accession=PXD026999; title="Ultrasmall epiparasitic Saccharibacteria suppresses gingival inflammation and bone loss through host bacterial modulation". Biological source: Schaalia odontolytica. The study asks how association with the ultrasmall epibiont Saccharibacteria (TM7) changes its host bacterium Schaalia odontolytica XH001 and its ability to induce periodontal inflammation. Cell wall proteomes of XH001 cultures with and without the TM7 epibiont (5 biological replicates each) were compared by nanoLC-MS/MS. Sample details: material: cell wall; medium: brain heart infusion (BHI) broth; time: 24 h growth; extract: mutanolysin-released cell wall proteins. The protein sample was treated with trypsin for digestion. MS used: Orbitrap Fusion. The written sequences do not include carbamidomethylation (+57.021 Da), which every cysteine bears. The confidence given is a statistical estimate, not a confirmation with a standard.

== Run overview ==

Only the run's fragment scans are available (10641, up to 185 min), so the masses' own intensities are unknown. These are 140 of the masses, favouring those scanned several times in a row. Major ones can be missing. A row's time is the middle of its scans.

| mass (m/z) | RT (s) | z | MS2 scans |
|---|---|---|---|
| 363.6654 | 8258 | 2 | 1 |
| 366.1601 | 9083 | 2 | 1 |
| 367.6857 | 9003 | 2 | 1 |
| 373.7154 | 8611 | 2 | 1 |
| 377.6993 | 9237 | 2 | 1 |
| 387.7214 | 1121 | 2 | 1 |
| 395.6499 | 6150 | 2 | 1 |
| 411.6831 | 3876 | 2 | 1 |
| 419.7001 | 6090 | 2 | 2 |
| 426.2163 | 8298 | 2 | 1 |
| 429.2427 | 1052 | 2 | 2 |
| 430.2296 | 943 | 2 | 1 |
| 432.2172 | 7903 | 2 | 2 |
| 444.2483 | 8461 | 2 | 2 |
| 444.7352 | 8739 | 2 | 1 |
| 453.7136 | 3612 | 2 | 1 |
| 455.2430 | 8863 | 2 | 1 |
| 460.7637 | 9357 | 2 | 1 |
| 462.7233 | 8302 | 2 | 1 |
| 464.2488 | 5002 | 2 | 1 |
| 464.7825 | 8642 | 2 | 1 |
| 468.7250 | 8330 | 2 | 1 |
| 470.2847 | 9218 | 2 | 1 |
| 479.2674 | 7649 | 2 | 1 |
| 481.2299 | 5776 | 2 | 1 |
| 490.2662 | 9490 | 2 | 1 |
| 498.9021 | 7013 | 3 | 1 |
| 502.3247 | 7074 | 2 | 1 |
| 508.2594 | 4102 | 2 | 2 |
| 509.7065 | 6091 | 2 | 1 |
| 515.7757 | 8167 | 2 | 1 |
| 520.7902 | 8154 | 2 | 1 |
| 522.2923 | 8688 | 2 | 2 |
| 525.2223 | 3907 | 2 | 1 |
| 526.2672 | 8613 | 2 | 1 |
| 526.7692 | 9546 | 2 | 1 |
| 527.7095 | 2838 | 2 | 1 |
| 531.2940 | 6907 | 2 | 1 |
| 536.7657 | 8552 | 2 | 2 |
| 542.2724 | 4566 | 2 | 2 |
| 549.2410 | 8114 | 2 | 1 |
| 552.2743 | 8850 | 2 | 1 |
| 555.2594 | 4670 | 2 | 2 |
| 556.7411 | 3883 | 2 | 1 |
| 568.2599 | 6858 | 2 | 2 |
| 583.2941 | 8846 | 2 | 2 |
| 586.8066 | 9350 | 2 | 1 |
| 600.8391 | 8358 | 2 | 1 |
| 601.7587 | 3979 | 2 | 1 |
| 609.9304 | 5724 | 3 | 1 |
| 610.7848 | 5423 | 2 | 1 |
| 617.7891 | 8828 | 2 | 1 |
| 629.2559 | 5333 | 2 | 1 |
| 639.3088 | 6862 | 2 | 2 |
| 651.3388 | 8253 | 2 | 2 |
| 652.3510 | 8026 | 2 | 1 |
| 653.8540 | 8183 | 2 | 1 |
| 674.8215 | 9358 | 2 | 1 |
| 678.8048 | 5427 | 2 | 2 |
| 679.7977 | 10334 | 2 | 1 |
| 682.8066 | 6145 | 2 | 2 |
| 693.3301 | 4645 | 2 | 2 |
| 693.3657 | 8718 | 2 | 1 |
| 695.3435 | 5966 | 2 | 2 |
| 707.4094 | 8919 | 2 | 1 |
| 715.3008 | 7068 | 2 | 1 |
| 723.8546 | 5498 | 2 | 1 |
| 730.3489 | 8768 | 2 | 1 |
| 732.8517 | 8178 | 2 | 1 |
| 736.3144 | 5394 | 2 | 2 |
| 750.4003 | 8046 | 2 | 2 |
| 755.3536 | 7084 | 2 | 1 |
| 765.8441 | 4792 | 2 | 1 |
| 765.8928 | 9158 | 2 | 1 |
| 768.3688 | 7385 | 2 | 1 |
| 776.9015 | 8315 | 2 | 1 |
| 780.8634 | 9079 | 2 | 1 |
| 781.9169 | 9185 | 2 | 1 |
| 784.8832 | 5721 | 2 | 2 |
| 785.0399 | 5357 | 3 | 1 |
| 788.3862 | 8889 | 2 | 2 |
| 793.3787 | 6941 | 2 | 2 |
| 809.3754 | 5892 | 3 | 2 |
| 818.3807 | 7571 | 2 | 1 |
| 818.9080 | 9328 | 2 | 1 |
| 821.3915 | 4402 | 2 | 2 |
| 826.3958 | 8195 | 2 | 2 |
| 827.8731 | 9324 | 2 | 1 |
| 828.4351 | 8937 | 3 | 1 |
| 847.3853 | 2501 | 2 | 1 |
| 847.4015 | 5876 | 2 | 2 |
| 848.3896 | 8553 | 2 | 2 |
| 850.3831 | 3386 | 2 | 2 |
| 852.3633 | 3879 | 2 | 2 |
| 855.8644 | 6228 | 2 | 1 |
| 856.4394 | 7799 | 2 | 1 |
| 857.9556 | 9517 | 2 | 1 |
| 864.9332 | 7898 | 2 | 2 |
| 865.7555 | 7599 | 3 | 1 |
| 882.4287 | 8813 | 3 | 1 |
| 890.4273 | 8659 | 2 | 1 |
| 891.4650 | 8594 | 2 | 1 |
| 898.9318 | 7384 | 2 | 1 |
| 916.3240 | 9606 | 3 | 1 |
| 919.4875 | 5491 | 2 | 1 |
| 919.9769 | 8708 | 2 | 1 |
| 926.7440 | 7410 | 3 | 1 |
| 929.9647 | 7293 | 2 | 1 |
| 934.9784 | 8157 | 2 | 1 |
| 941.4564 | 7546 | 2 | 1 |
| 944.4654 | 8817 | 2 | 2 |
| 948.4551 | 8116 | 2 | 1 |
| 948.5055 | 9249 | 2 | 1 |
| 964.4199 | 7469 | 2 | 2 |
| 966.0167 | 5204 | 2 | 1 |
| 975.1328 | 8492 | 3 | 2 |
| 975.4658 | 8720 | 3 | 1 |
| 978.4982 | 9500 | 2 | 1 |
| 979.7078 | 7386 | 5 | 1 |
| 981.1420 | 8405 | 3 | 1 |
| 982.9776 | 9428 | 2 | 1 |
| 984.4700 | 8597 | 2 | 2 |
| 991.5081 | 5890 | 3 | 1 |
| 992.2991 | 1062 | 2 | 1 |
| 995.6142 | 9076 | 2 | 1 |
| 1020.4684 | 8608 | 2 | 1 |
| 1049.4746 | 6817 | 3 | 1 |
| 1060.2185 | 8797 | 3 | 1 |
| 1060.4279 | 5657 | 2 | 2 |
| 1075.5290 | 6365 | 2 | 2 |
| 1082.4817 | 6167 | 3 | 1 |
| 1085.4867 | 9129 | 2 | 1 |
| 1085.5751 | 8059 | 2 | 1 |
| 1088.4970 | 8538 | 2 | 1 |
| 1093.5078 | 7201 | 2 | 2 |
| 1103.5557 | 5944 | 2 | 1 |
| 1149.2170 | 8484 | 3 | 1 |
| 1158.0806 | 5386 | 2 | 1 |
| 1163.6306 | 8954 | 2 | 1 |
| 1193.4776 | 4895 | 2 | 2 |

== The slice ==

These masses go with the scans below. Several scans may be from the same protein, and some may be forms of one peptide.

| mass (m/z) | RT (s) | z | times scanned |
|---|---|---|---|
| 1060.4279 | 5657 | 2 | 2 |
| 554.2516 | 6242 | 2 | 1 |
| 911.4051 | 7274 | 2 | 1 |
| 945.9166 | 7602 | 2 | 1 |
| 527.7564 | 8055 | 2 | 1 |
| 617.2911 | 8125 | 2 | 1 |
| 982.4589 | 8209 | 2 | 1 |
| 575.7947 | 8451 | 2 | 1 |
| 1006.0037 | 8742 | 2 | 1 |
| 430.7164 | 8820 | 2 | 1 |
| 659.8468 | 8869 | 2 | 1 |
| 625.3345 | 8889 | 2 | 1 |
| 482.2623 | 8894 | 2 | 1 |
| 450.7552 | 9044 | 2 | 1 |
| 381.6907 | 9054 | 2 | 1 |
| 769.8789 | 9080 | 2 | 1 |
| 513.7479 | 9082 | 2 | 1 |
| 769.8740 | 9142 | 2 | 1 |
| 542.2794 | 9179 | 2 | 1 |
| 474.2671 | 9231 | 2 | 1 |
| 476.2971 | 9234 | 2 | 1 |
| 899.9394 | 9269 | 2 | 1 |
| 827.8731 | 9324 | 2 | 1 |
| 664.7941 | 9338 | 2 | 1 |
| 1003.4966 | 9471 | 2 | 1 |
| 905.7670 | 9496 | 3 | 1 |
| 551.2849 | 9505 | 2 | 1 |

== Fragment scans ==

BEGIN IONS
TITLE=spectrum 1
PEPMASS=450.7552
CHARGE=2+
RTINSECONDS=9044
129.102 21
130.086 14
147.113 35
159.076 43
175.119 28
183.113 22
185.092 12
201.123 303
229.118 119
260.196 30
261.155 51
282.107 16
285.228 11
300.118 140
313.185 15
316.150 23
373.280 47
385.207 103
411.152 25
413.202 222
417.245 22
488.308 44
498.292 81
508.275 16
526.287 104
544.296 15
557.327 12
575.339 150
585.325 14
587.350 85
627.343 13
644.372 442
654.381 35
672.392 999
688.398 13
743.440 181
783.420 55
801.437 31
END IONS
Rank 1: VEPSDLLK, probability 0.99
From: TonB-dependent receptor (APY09_02705, A0A0V8RZD2)
Peak assignments:
129.102,y1-H2O
130.086,y1-NH3
147.113,y1
185.092,internal-PS
201.123,a2
229.118,b2
260.196,y2
282.107,internal-PSD-H2O
300.118,internal-PSD
316.150,internal-SDL
373.280,y3
385.207,a4
413.202,b4
488.308,y4
526.287,internal-PSDLL
557.327,y5-H2O
575.339,y5
654.381,y6-H2O
672.392,y6
783.420,y7-H2O
801.437,y7

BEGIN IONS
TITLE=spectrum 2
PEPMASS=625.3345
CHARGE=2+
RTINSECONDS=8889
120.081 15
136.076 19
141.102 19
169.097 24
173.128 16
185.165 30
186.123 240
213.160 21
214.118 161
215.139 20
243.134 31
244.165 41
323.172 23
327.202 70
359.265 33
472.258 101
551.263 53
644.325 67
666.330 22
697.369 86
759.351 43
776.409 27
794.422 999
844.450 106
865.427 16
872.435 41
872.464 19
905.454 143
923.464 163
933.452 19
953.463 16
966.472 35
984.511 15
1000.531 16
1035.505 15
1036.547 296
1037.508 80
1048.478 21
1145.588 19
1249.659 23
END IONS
Rank 1: VIATTTTDKDGK, probability 0.90
From: TonB-dependent receptor (APY09_02705, A0A0V8RZD2)
Peak assignments:
185.165,a2
186.123,y2-H2O
213.160,b2
865.427,y8
966.472,y9
1037.508,y10
1249.659,parent

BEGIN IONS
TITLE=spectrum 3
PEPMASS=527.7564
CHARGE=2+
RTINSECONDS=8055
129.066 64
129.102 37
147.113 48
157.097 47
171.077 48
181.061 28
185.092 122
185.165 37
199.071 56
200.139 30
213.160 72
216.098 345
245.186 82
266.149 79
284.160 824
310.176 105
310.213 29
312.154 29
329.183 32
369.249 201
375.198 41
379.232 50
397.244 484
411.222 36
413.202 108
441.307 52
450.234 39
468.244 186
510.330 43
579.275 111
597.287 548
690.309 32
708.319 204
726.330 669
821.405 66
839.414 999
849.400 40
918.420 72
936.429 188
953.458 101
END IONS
Rank 1: TNLEEGTYK, probability 0.99
From: TonB-dependent receptor (APY09_02705, A0A0V8RZD2)
Peak assignments:
129.102,y1-H2O
147.113,y1
199.071,b2-NH3
216.098,b2
310.176,y2
312.154,b3-NH3
329.183,b3
411.222,y3
450.234,y4-H2O
468.244,y4
579.275,y5-H2O
597.287,y5
708.319,y6-H2O
726.330,y6
821.405,y7-H2O
839.414,y7
936.429,y8-NH3
953.458,y8

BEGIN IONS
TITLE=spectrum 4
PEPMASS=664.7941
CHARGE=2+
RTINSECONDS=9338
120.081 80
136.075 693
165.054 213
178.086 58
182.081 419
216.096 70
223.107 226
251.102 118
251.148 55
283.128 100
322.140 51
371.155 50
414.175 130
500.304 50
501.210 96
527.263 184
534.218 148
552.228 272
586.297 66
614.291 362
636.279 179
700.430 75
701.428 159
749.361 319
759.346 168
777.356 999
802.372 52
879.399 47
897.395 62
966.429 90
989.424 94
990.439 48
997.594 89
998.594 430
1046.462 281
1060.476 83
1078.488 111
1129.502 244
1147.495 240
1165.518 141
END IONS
Rank 1: YSFEHLPDGTY, probability 0.99
From: TonB-dependent receptor (APY09_02705, A0A0V8RZD2)
Peak assignments:
120.081,imm F
136.075,imm Y
182.081,y1
223.107,a2
251.102,b2
251.148,internal-HL
283.128,y2
322.140,y3-H2O
371.155,internal-PDGT
414.175,internal-FEH
501.210,internal-SFEH
527.263,internal-FEHL
534.218,y5-H2O
552.228,y5
749.361,a6
759.346,b6-H2O
777.356,b6
802.372,y7
989.424,b8
1046.462,b9
1060.476,y9-H2O
1078.488,y9
1129.502,b10-H2O
1147.495,b10
1165.518,y10

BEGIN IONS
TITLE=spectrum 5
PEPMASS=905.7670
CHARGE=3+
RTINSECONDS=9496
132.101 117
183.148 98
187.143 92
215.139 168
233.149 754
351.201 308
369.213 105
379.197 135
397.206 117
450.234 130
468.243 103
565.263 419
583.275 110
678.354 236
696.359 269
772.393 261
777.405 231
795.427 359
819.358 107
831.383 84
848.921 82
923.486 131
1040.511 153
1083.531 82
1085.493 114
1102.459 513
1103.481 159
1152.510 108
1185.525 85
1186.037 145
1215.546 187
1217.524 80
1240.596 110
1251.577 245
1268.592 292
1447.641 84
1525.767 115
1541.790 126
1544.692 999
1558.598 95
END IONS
Rank 1: EGPIADLVQTEDPDATKDNTSGDITL, probability 0.90
From: TonB-dependent receptor (APY09_02705, A0A0V8RZD2)
Peak assignments:
132.101,y1
215.139,y2-H2O
233.149,y2
369.213,a4
379.197,b4-H2O
397.206,b4
450.234,b5-H2O
468.243,b5
565.263,b6-H2O
583.275,b6
678.354,b7-H2O
696.359,b7
777.405,b8-H2O
795.427,b8
923.486,b9
1185.525,b23++
1186.037,b23++ isotope
1240.596,a12
1251.577,b12-NH3
1268.592,b12
1544.692,y15-H2O

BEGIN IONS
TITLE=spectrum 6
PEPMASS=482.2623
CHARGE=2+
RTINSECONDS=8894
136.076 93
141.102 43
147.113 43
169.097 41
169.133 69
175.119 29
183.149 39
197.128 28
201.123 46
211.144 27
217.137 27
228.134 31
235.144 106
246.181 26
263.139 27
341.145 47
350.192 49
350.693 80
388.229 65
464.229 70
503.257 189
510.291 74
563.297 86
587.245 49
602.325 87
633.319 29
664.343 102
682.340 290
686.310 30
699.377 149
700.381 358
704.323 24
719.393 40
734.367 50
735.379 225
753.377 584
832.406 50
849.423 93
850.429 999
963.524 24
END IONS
Rank 1: LPAGDYTVK, probability 0.99
From: TonB-dependent receptor (APY09_02705, A0A0V8RZD2)
Peak assignments:
136.076,imm Y
141.102,internal-PA-CO
147.113,y1
169.097,internal-PA
183.149,a2
201.123,internal-TV
211.144,b2
246.181,y2
341.145,internal-PAGD
510.291,y4
682.340,y6
753.377,y7
850.429,y8

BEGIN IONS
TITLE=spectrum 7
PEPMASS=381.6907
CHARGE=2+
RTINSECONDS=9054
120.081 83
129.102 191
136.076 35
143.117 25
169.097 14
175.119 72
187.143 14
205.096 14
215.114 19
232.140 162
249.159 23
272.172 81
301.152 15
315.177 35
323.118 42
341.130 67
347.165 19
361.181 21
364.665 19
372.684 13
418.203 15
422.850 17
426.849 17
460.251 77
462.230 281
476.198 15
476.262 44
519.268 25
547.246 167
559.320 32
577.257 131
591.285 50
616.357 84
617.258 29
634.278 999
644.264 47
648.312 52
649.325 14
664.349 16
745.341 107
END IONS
Rank 1: KGDTEGR, probability 0.99
From: TonB-dependent receptor (APY09_02705, A0A0V8RZD2)
Peak assignments:
169.097,b2-NH3
175.119,y1
215.114,y2-NH3
232.140,y2
301.152,b3
361.181,y3
372.684,parent-H2O++
462.230,y4
577.257,y5
617.258,y6-NH3
634.278,y6

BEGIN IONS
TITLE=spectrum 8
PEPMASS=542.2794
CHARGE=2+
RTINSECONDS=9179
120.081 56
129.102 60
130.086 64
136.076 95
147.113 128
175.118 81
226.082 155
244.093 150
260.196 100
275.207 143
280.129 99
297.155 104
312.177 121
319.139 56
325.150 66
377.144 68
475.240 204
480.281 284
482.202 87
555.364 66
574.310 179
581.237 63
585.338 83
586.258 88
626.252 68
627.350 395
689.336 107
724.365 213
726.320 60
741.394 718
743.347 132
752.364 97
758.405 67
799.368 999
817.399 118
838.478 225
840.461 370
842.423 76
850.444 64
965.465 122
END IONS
Rank 1: ENVNFGYIK, probability 0.99
From: TonB-dependent receptor (APY09_02705, A0A0V8RZD2)
Peak assignments:
120.081,imm F
129.102,y1-H2O
130.086,y1-NH3
136.076,imm Y
147.113,y1
226.082,b2-H2O
244.093,b2
260.196,y2
319.139,internal-NFG
325.150,b3-H2O
480.281,y4
482.202,internal-NFGY
586.258,b5-H2O
627.350,y5
724.365,y6-NH3
741.394,y6
840.461,y7

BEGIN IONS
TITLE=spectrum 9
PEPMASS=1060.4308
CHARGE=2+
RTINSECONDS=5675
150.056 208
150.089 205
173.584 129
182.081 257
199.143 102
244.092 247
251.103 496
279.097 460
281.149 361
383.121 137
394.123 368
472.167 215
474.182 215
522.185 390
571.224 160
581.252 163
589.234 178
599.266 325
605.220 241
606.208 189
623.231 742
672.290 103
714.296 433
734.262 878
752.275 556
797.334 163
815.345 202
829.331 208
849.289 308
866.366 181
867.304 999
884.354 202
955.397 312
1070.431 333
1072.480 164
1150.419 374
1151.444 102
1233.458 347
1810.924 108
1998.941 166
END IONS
Rank 1: DYDQTEDPDATVDDTSAVY, probability 0.99
From: TonB-dependent receptor (APY09_02705, A0A0V8RZD2)
Peak assignments:
182.081,y1
244.092,internal-DQ
251.103,a2
279.097,b2
281.149,y2
394.123,b3
474.182,internal-DQTE
522.185,b4
599.266,internal-PDATVD
605.220,b5-H2O
606.208,b5-NH3
623.231,b5
734.262,b6-H2O
752.275,b6
849.289,b7-H2O
867.304,b7
1150.419,b10
1233.458,b11-H2O

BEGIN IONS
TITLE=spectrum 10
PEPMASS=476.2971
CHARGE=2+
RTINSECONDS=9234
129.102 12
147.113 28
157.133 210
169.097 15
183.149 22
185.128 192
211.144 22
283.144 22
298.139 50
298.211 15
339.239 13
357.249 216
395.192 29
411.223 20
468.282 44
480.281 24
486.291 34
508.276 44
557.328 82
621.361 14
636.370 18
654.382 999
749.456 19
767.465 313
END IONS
Rank 1: AILPAEPIK, probability 0.99
From: TonB-dependent receptor (APY09_02705, A0A0V8RZD2)
Peak assignments:
129.102,y1-H2O
147.113,y1
157.133,a2
169.097,internal-PA
183.149,internal-LP-CO
185.128,b2
211.144,internal-LP
298.139,internal-PAE
298.211,b3
339.239,y3-H2O
357.249,y3
395.192,internal-PAEP
411.223,internal-LPAE
468.282,y4-H2O
486.291,y4
508.276,internal-PAEPI
557.328,y5
636.370,y6-H2O
654.382,y6
749.456,y7-H2O
767.465,y7

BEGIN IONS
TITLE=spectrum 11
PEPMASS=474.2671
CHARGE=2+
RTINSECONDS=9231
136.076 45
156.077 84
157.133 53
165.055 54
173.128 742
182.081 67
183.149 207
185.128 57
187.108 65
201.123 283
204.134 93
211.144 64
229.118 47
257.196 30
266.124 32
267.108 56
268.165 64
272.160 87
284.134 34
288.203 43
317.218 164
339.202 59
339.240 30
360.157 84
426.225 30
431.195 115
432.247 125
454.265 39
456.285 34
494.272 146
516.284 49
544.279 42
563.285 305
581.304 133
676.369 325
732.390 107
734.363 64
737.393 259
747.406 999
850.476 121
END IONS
Rank 1: SLALMDLGK, probability 0.99
From: Large ribosomal subunit protein uL23 (rplW, A0A0V8RY67)
Peak assignments:
157.133,internal-LA-CO
173.128,a2
185.128,internal-LA
187.108,y2-NH3
201.123,b2
204.134,y2
229.118,internal-DL
272.160,b3
317.218,y3
360.157,internal-LMD
431.195,internal-ALMD
432.247,y4
516.284,b5
563.285,y5
676.369,y6
747.406,y7

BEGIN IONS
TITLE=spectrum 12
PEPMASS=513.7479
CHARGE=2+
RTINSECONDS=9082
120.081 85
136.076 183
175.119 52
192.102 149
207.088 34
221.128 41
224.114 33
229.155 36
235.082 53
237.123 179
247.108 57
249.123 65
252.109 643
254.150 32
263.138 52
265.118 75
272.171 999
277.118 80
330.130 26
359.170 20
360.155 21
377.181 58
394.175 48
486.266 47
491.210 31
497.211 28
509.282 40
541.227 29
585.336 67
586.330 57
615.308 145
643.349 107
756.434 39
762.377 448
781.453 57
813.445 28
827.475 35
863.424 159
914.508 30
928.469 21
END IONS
Rank 1: YTFEVDPR, probability 0.99
From: Large ribosomal subunit protein uL23 (rplW, A0A0V8RY67)
Peak assignments:
120.081,imm F
136.076,imm Y
175.119,y1
221.128,internal-TF-CO
237.123,a2
247.108,b2-H2O
249.123,internal-TF
265.118,b2
272.171,y2
277.118,internal-FE
394.175,b3-H2O
486.266,y4
491.210,internal-FEVD
541.227,b4
615.308,y5
762.377,y6
863.424,y7

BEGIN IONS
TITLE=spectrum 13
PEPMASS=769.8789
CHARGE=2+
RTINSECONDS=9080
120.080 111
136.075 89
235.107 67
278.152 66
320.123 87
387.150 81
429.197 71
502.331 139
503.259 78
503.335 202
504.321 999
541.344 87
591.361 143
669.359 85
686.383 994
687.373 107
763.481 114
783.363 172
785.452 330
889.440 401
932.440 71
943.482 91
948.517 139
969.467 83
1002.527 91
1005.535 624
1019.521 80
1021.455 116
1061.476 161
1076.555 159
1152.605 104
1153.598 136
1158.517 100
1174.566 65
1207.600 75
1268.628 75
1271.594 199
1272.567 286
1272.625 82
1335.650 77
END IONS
Rank 1: GDVDFGYVPNNTIK, probability 0.90
From: TonB-dependent receptor (APY09_02705, A0A0V8RZD2)
Peak assignments:
120.080,imm F
136.075,imm Y
320.123,internal-DFG
387.150,b4
669.359,y6-NH3
686.383,y6
785.452,y7
948.517,y8
1005.535,y9
1152.605,y10
1153.598,y10 isotope

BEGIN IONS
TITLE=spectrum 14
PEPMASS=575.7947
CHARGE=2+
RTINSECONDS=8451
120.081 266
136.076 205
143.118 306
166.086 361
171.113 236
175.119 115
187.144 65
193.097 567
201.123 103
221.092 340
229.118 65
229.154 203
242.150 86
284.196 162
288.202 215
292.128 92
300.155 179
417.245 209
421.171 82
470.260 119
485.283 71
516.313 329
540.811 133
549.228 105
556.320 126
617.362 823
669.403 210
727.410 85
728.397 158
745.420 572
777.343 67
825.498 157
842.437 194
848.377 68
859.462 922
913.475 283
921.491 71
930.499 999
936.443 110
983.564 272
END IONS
Rank 1: GYANQTVELR, probability 0.99
From: TonB-dependent receptor (APY09_02705, A0A0V8RZD2)
Peak assignments:
136.076,imm Y
175.119,y1
193.097,a2
201.123,internal-TV
221.092,b2
229.118,internal-VE
288.202,y2
292.128,b3
417.245,y3
516.313,y4
617.362,y5
727.410,y6-H2O
728.397,y6-NH3
745.420,y6
842.437,y7-NH3
859.462,y7
913.475,y8-NH3
930.499,y8

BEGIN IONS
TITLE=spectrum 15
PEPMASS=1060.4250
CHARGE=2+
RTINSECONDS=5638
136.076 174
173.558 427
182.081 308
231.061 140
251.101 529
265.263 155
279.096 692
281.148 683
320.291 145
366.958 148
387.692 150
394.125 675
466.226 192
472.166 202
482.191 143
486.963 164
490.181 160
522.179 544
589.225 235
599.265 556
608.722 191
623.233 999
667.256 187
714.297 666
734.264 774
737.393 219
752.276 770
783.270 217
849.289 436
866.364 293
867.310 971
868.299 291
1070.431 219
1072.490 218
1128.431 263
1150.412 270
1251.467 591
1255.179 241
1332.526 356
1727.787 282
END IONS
The same precursor as scan 9. Recurring here: that scan's b3, b4, b5, b6, b7, b10, y1 and y2.
Rank 1: DYDQTEDPDATVDDTSAVY, probability 0.99
From: TonB-dependent receptor (APY09_02705, A0A0V8RZD2)
Peak assignments:
136.076,imm Y
182.081,y1
231.061,internal-DD
251.101,a2
279.096,b2
281.148,y2
394.125,b3
522.179,b4
599.265,internal-PDATVD
623.233,b5
734.264,b6-H2O
752.276,b6
849.289,b7-H2O
867.310,b7
1150.412,b10
1251.467,b11
1332.526,b12-H2O

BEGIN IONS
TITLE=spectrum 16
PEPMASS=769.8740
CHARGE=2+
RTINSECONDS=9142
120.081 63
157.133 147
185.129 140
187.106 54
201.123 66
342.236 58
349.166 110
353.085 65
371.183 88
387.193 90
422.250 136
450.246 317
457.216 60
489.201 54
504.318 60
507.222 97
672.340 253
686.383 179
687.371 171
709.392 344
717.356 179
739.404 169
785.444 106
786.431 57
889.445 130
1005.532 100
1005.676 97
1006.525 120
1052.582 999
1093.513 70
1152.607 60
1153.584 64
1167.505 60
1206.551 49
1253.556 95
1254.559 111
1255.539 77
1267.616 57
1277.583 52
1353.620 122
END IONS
Same precursor as scan 13. The peaks in common include scan 13's y6, y7, y9 and y10.
Rank 1: GDVDFGYVPNNTIK, probability 0.85
From: TonB-dependent receptor (APY09_02705, A0A0V8RZD2)
Peak assignments:
120.081,imm F
686.383,y6
785.444,y7
1005.532,y9
1152.607,y10
1267.616,y11

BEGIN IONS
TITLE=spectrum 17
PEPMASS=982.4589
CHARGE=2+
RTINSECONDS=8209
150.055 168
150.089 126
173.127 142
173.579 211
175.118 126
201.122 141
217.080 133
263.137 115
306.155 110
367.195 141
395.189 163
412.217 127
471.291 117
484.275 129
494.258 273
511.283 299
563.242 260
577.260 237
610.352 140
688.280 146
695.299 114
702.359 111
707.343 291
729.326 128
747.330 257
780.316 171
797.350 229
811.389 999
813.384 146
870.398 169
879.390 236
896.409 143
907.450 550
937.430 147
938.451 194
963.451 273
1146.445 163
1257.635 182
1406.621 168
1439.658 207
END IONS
Rank 1: TDVNFGYVNNNSLSGTVY, probability 0.60
From: TonB-dependent receptor (APY09_02705, A0A0V8RZD2), if the peptide is right
Peak assignments:
217.080,b2
263.137,y2-H2O
577.260,b5
780.316,b7-NH3
797.350,b7
879.390,b8-NH3
896.409,b8
937.430,y9-NH3

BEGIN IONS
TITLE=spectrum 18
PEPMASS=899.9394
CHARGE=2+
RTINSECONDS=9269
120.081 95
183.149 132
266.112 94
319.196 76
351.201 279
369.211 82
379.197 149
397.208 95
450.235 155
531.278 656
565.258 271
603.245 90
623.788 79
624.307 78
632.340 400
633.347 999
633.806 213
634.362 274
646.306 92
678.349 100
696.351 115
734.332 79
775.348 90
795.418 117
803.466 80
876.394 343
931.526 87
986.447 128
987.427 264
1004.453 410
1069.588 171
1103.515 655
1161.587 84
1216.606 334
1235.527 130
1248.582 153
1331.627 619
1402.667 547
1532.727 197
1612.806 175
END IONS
Against scan 5, this peptide measures about 916.41 Da lighter. Recurring here: that scan's b4, b7 and b8.
Rank 1: EGPIADLVQTEDPDATK, probability 0.99
From: TonB-dependent receptor (APY09_02705, A0A0V8RZD2)
Peak assignments:
266.112,b3-H2O
319.196,y3
369.211,a4
379.197,b4-H2O
397.208,b4
450.235,b5-H2O
531.278,y5
565.258,b6-H2O
646.306,y6
678.349,b7-H2O
696.351,b7
775.348,y7
795.418,b8
876.394,y8
986.447,y9-H2O
987.427,y9-NH3
1004.453,y9
1103.515,y10
1216.606,y11
1331.627,y12
1402.667,y13
1612.806,y15

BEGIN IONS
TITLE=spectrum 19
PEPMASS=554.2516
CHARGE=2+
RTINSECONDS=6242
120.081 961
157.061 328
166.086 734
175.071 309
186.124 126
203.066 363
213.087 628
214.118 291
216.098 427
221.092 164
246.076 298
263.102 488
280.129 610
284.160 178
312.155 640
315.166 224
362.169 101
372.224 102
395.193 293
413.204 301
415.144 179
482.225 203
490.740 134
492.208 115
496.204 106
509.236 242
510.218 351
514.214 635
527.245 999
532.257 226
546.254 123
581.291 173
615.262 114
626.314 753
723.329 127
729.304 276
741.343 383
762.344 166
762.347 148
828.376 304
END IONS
Rank 1: SDPDVTNVNF, probability 0.99
From: TonB-dependent receptor (APY09_02705, A0A0V8RZD2)
Peak assignments:
120.081,imm F
166.086,y1
175.071,a2
203.066,b2
263.102,y2-NH3
280.129,y2
312.155,internal-PDV
315.166,internal-VTN
362.169,y3-NH3
413.204,internal-PDVT
415.144,b4
496.204,b5-H2O
514.214,b5
527.245,internal-PDVTN
615.262,b6
626.314,internal-PDVTNV
729.304,b7
828.376,b8

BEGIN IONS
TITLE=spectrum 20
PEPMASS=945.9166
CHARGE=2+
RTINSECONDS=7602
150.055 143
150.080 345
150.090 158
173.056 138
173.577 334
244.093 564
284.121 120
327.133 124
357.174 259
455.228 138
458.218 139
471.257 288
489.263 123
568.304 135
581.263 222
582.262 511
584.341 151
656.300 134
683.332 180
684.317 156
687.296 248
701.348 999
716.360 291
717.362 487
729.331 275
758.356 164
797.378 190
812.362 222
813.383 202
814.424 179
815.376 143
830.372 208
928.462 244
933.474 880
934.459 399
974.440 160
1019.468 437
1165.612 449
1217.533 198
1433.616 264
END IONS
Rank 1: DGALTDTDQTGDPDNKLD, probability 0.90
From: TonB-dependent receptor (APY09_02705, A0A0V8RZD2)
Peak assignments:
173.056,b2
244.093,b3
357.174,b4
455.228,internal-PDNK
458.218,b5
471.257,y4-H2O
489.263,y4
656.300,b7-H2O
683.332,y6-H2O
684.317,y6-NH3
701.348,y6
815.376,y15-H2O++
974.440,y9
1217.533,y11
1433.616,y13

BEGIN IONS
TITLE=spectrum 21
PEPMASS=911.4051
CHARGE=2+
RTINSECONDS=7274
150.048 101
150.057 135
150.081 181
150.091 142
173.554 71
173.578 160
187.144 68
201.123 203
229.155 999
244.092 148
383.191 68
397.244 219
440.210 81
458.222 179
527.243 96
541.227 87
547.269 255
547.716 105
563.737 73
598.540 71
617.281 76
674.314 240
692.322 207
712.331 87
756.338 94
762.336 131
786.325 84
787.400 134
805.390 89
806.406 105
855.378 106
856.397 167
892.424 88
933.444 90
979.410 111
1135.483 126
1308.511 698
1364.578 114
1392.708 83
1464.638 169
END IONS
Rank 1: DGALTDLDQTEDPDSTK at M+1, probability 0.90
From: TonB-dependent receptor (APY09_02705, A0A0V8RZD2)
Peak assignments:
244.092,b3
440.210,b5-H2O
458.222,b5
547.269,y5
1464.638,y13

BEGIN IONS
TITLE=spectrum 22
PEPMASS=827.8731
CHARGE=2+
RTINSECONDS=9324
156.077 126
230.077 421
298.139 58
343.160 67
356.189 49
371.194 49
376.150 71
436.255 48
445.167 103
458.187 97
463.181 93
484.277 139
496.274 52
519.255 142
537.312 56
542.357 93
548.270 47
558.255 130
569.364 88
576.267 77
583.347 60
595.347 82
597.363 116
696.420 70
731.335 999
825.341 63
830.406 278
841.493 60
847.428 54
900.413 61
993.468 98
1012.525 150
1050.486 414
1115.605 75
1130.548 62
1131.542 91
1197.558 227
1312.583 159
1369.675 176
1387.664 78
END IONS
Rank 1: DNIDFGYVPDYSIH, probability 0.99
From: TonB-dependent receptor (APY09_02705, A0A0V8RZD2)
Peak assignments:
156.077,y1
230.077,b2
343.160,b3
356.189,y3
376.150,internal-PDY
458.187,b4
463.181,internal-PDYS
519.255,y4
576.267,internal-PDYSI
731.335,y6
825.341,b7
830.406,y7
993.468,y8
1050.486,y9
1197.558,y10
1312.583,y11

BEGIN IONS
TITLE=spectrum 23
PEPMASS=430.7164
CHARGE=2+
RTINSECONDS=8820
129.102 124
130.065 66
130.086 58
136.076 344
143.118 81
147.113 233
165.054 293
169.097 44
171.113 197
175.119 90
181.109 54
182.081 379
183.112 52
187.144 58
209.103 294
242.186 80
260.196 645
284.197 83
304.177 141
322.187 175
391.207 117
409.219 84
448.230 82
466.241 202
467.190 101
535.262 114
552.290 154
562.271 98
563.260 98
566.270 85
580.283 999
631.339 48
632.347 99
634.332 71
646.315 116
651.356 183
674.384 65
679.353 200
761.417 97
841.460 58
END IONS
Rank 1: HAISGNVY, probability 0.99
From: TonB-dependent receptor (APY09_02705, A0A0V8RZD2)
Peak assignments:
136.076,imm Y
181.109,a2
182.081,y1
209.103,b2
304.177,b3-H2O
322.187,b3
391.207,b4-H2O
409.219,b4
448.230,b5-H2O
466.241,b5
552.290,a6
562.271,b6-H2O
563.260,b6-NH3
580.283,b6
651.356,a7
679.353,b7

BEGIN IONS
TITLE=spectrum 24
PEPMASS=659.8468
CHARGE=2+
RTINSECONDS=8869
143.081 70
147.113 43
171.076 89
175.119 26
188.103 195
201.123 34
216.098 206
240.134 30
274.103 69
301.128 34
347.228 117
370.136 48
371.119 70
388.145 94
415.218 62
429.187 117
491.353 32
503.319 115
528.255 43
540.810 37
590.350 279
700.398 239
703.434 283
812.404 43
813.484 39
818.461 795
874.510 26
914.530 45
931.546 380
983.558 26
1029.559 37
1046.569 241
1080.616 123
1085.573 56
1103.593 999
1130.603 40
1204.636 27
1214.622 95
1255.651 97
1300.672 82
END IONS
Rank 1: NTGDIDLSGVTVK, probability 0.99
From: TonB-dependent receptor (APY09_02705, A0A0V8RZD2)
Peak assignments:
147.113,y1
188.103,a2
201.123,internal-LS
216.098,b2
274.103,internal-TGD
347.228,y3
370.136,b4-H2O
371.119,b4-NH3
388.145,b4
503.319,y5
590.350,y6
703.434,y7
818.461,y8
931.546,y9
1046.569,y10
1085.573,y11-H2O
1103.593,y11
1204.636,y12

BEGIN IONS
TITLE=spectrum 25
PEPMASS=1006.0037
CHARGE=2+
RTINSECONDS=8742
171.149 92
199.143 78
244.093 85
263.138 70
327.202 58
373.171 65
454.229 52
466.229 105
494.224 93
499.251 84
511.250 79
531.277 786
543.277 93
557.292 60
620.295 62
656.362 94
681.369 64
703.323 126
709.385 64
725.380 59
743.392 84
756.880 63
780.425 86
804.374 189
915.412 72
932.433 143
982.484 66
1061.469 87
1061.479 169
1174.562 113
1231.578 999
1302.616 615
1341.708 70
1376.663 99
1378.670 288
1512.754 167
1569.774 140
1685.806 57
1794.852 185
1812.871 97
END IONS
Rank 1: VVQDGPIAGLEQTGDPDATK, probability 0.99
From: TonB-dependent receptor (APY09_02705, A0A0V8RZD2)
Peak assignments:
171.149,a2
199.143,b2
244.093,internal-QD
327.202,b3
499.251,b5
531.277,y5
703.323,y7
709.385,b7
756.880,y15++
780.425,b8
804.374,y8
915.412,y9-NH3
932.433,y9
1061.479,y10
1174.562,y11
1231.578,y12
1302.616,y13
1512.754,y15
1569.774,y16
1794.852,y18-H2O
1812.871,y18

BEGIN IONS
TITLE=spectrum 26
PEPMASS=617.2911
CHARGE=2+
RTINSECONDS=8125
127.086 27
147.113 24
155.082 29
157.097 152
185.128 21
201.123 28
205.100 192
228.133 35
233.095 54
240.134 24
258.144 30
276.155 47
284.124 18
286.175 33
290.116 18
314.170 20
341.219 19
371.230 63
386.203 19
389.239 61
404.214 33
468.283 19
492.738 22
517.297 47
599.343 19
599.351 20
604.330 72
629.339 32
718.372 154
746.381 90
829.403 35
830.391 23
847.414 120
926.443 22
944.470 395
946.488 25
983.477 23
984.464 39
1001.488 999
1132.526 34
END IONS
Rank 1: TMGPENSLQEK, probability 0.99
From: TonB-dependent receptor (APY09_02705, A0A0V8RZD2)
Peak assignments:
127.086,internal-GP-CO
147.113,y1
155.082,internal-GP
201.123,internal-SL
205.100,a2
233.095,b2
258.144,y2-H2O
276.155,y2
284.124,internal-GPE
290.116,b3
386.203,y3-H2O
404.214,y3
492.738,y9-NH3++
517.297,y4
604.330,y5
718.372,y6
829.403,y7-H2O
830.391,y7-NH3
847.414,y7
944.470,y8
983.477,y9-H2O
984.464,y9-NH3
1001.488,y9
1132.526,y10

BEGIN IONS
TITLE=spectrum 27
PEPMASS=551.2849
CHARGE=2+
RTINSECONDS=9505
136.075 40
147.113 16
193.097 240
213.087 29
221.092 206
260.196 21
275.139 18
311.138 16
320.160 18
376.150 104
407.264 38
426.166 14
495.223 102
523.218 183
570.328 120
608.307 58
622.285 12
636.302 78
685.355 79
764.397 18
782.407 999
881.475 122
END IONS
Rank 1: GYVPDYFIK, probability 0.99
From: TonB-dependent receptor (APY09_02705, A0A0V8RZD2)
Peak assignments:
136.075,imm Y
147.113,y1
193.097,a2
213.087,internal-PD
221.092,b2
260.196,y2
311.138,internal-YF
320.160,b3
376.150,internal-PDY
407.264,y3
426.166,internal-DYF
523.218,internal-PDYF
570.328,y4
636.302,internal-PDYFI
685.355,y5
764.397,y6-H2O
782.407,y6
881.475,y7

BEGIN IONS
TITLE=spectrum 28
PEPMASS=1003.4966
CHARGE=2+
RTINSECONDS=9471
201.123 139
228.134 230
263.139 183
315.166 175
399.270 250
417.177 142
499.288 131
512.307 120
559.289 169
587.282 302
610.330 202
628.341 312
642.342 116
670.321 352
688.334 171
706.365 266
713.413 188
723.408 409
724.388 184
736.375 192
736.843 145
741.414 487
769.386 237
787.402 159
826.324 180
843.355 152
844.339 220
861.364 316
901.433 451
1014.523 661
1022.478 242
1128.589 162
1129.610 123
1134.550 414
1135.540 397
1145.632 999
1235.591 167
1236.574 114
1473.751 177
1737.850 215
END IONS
Rank 1: SESLNNSEPGFDGITVNLL, probability 0.60
From: TonB-dependent receptor (APY09_02705, A0A0V8RZD2), if the peptide is right
Peak assignments:
843.355,b8-H2O
844.339,b8-NH3
861.364,b8
1128.589,y11-NH3
1145.632,y11

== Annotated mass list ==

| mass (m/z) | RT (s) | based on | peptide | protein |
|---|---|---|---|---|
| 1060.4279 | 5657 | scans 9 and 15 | DYDQTEDPDATVDDTSAVY | TonB-dependent receptor (A0A0V8RZD2) |
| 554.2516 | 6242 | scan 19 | SDPDVTNVNF | TonB-dependent receptor (A0A0V8RZD2) |
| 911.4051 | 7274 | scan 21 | DGALTDLDQTEDPDSTK at M+1 | TonB-dependent receptor (A0A0V8RZD2) |
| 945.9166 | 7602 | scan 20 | DGALTDTDQTGDPDNKLD | TonB-dependent receptor (A0A0V8RZD2) |
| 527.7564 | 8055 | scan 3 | TNLEEGTYK | TonB-dependent receptor (A0A0V8RZD2) |
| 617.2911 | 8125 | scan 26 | TMGPENSLQEK | TonB-dependent receptor (A0A0V8RZD2) |
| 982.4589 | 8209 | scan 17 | TDVNFGYVNNNSLSGTVY (uncertain) | TonB-dependent receptor (A0A0V8RZD2), if the peptide is right |
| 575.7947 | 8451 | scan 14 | GYANQTVELR | TonB-dependent receptor (A0A0V8RZD2) |
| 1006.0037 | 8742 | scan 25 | VVQDGPIAGLEQTGDPDATK | TonB-dependent receptor (A0A0V8RZD2) |
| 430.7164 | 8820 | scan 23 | HAISGNVY | TonB-dependent receptor (A0A0V8RZD2) |
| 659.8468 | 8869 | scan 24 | NTGDIDLSGVTVK | TonB-dependent receptor (A0A0V8RZD2) |
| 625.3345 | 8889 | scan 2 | VIATTTTDKDGK | TonB-dependent receptor (A0A0V8RZD2) |
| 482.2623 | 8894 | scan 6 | LPAGDYTVK | TonB-dependent receptor (A0A0V8RZD2) |
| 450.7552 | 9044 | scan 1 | VEPSDLLK | TonB-dependent receptor (A0A0V8RZD2) |
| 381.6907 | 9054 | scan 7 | KGDTEGR | TonB-dependent receptor (A0A0V8RZD2) |
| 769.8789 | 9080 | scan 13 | GDVDFGYVPNNTIK | TonB-dependent receptor (A0A0V8RZD2) |
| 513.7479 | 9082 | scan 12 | YTFEVDPR | rplW |
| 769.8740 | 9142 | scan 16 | GDVDFGYVPNNTIK | TonB-dependent receptor (A0A0V8RZD2) |
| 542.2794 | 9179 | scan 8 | ENVNFGYIK | TonB-dependent receptor (A0A0V8RZD2) |
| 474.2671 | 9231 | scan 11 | SLALMDLGK | rplW |
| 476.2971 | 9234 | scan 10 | AILPAEPIK | TonB-dependent receptor (A0A0V8RZD2) |
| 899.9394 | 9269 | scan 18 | EGPIADLVQTEDPDATK | TonB-dependent receptor (A0A0V8RZD2) |
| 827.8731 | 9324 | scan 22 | DNIDFGYVPDYSIH | TonB-dependent receptor (A0A0V8RZD2) |
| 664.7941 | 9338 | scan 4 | YSFEHLPDGTY | TonB-dependent receptor (A0A0V8RZD2) |
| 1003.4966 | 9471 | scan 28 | SESLNNSEPGFDGITVNLL (uncertain) | TonB-dependent receptor (A0A0V8RZD2), if the peptide is right |
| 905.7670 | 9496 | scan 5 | EGPIADLVQTEDPDATKDNTSGDITL | TonB-dependent receptor (A0A0V8RZD2) |
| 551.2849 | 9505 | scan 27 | GYVPDYFIK | TonB-dependent receptor (A0A0V8RZD2) |

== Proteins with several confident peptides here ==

- Scans 1, 2, 3, 4, 5, 6, 7, 8, 9, 10, 13, 14, 15, 16, 18, 19, 20, 21, 22, 23, 24, 25, 26 and 27: 22 peptides of TonB-dependent receptor (APY09_02705, A0A0V8RZD2). These scans cover residues 888-896, 1143-1151, 1153-1160, 1170-1182, 1247-1256, 1325-1332, 1423-1431, 1437-1462, 1584-1592, 1652-1671, 1747-1757, 1797-1810, 1829-1838, 1861-1869, 1873-1889, 1932-1938, 1953-1964, 1982-1999, 2015-2028 and 2096-2125 of its 2285 residues. Scans 17 and 28 may belong here too.
- Scans 11 and 12: 2 peptides of Large ribosomal subunit protein uL23 (rplW, A0A0V8RY67). These scans cover residues 23-39 of its 101 residues.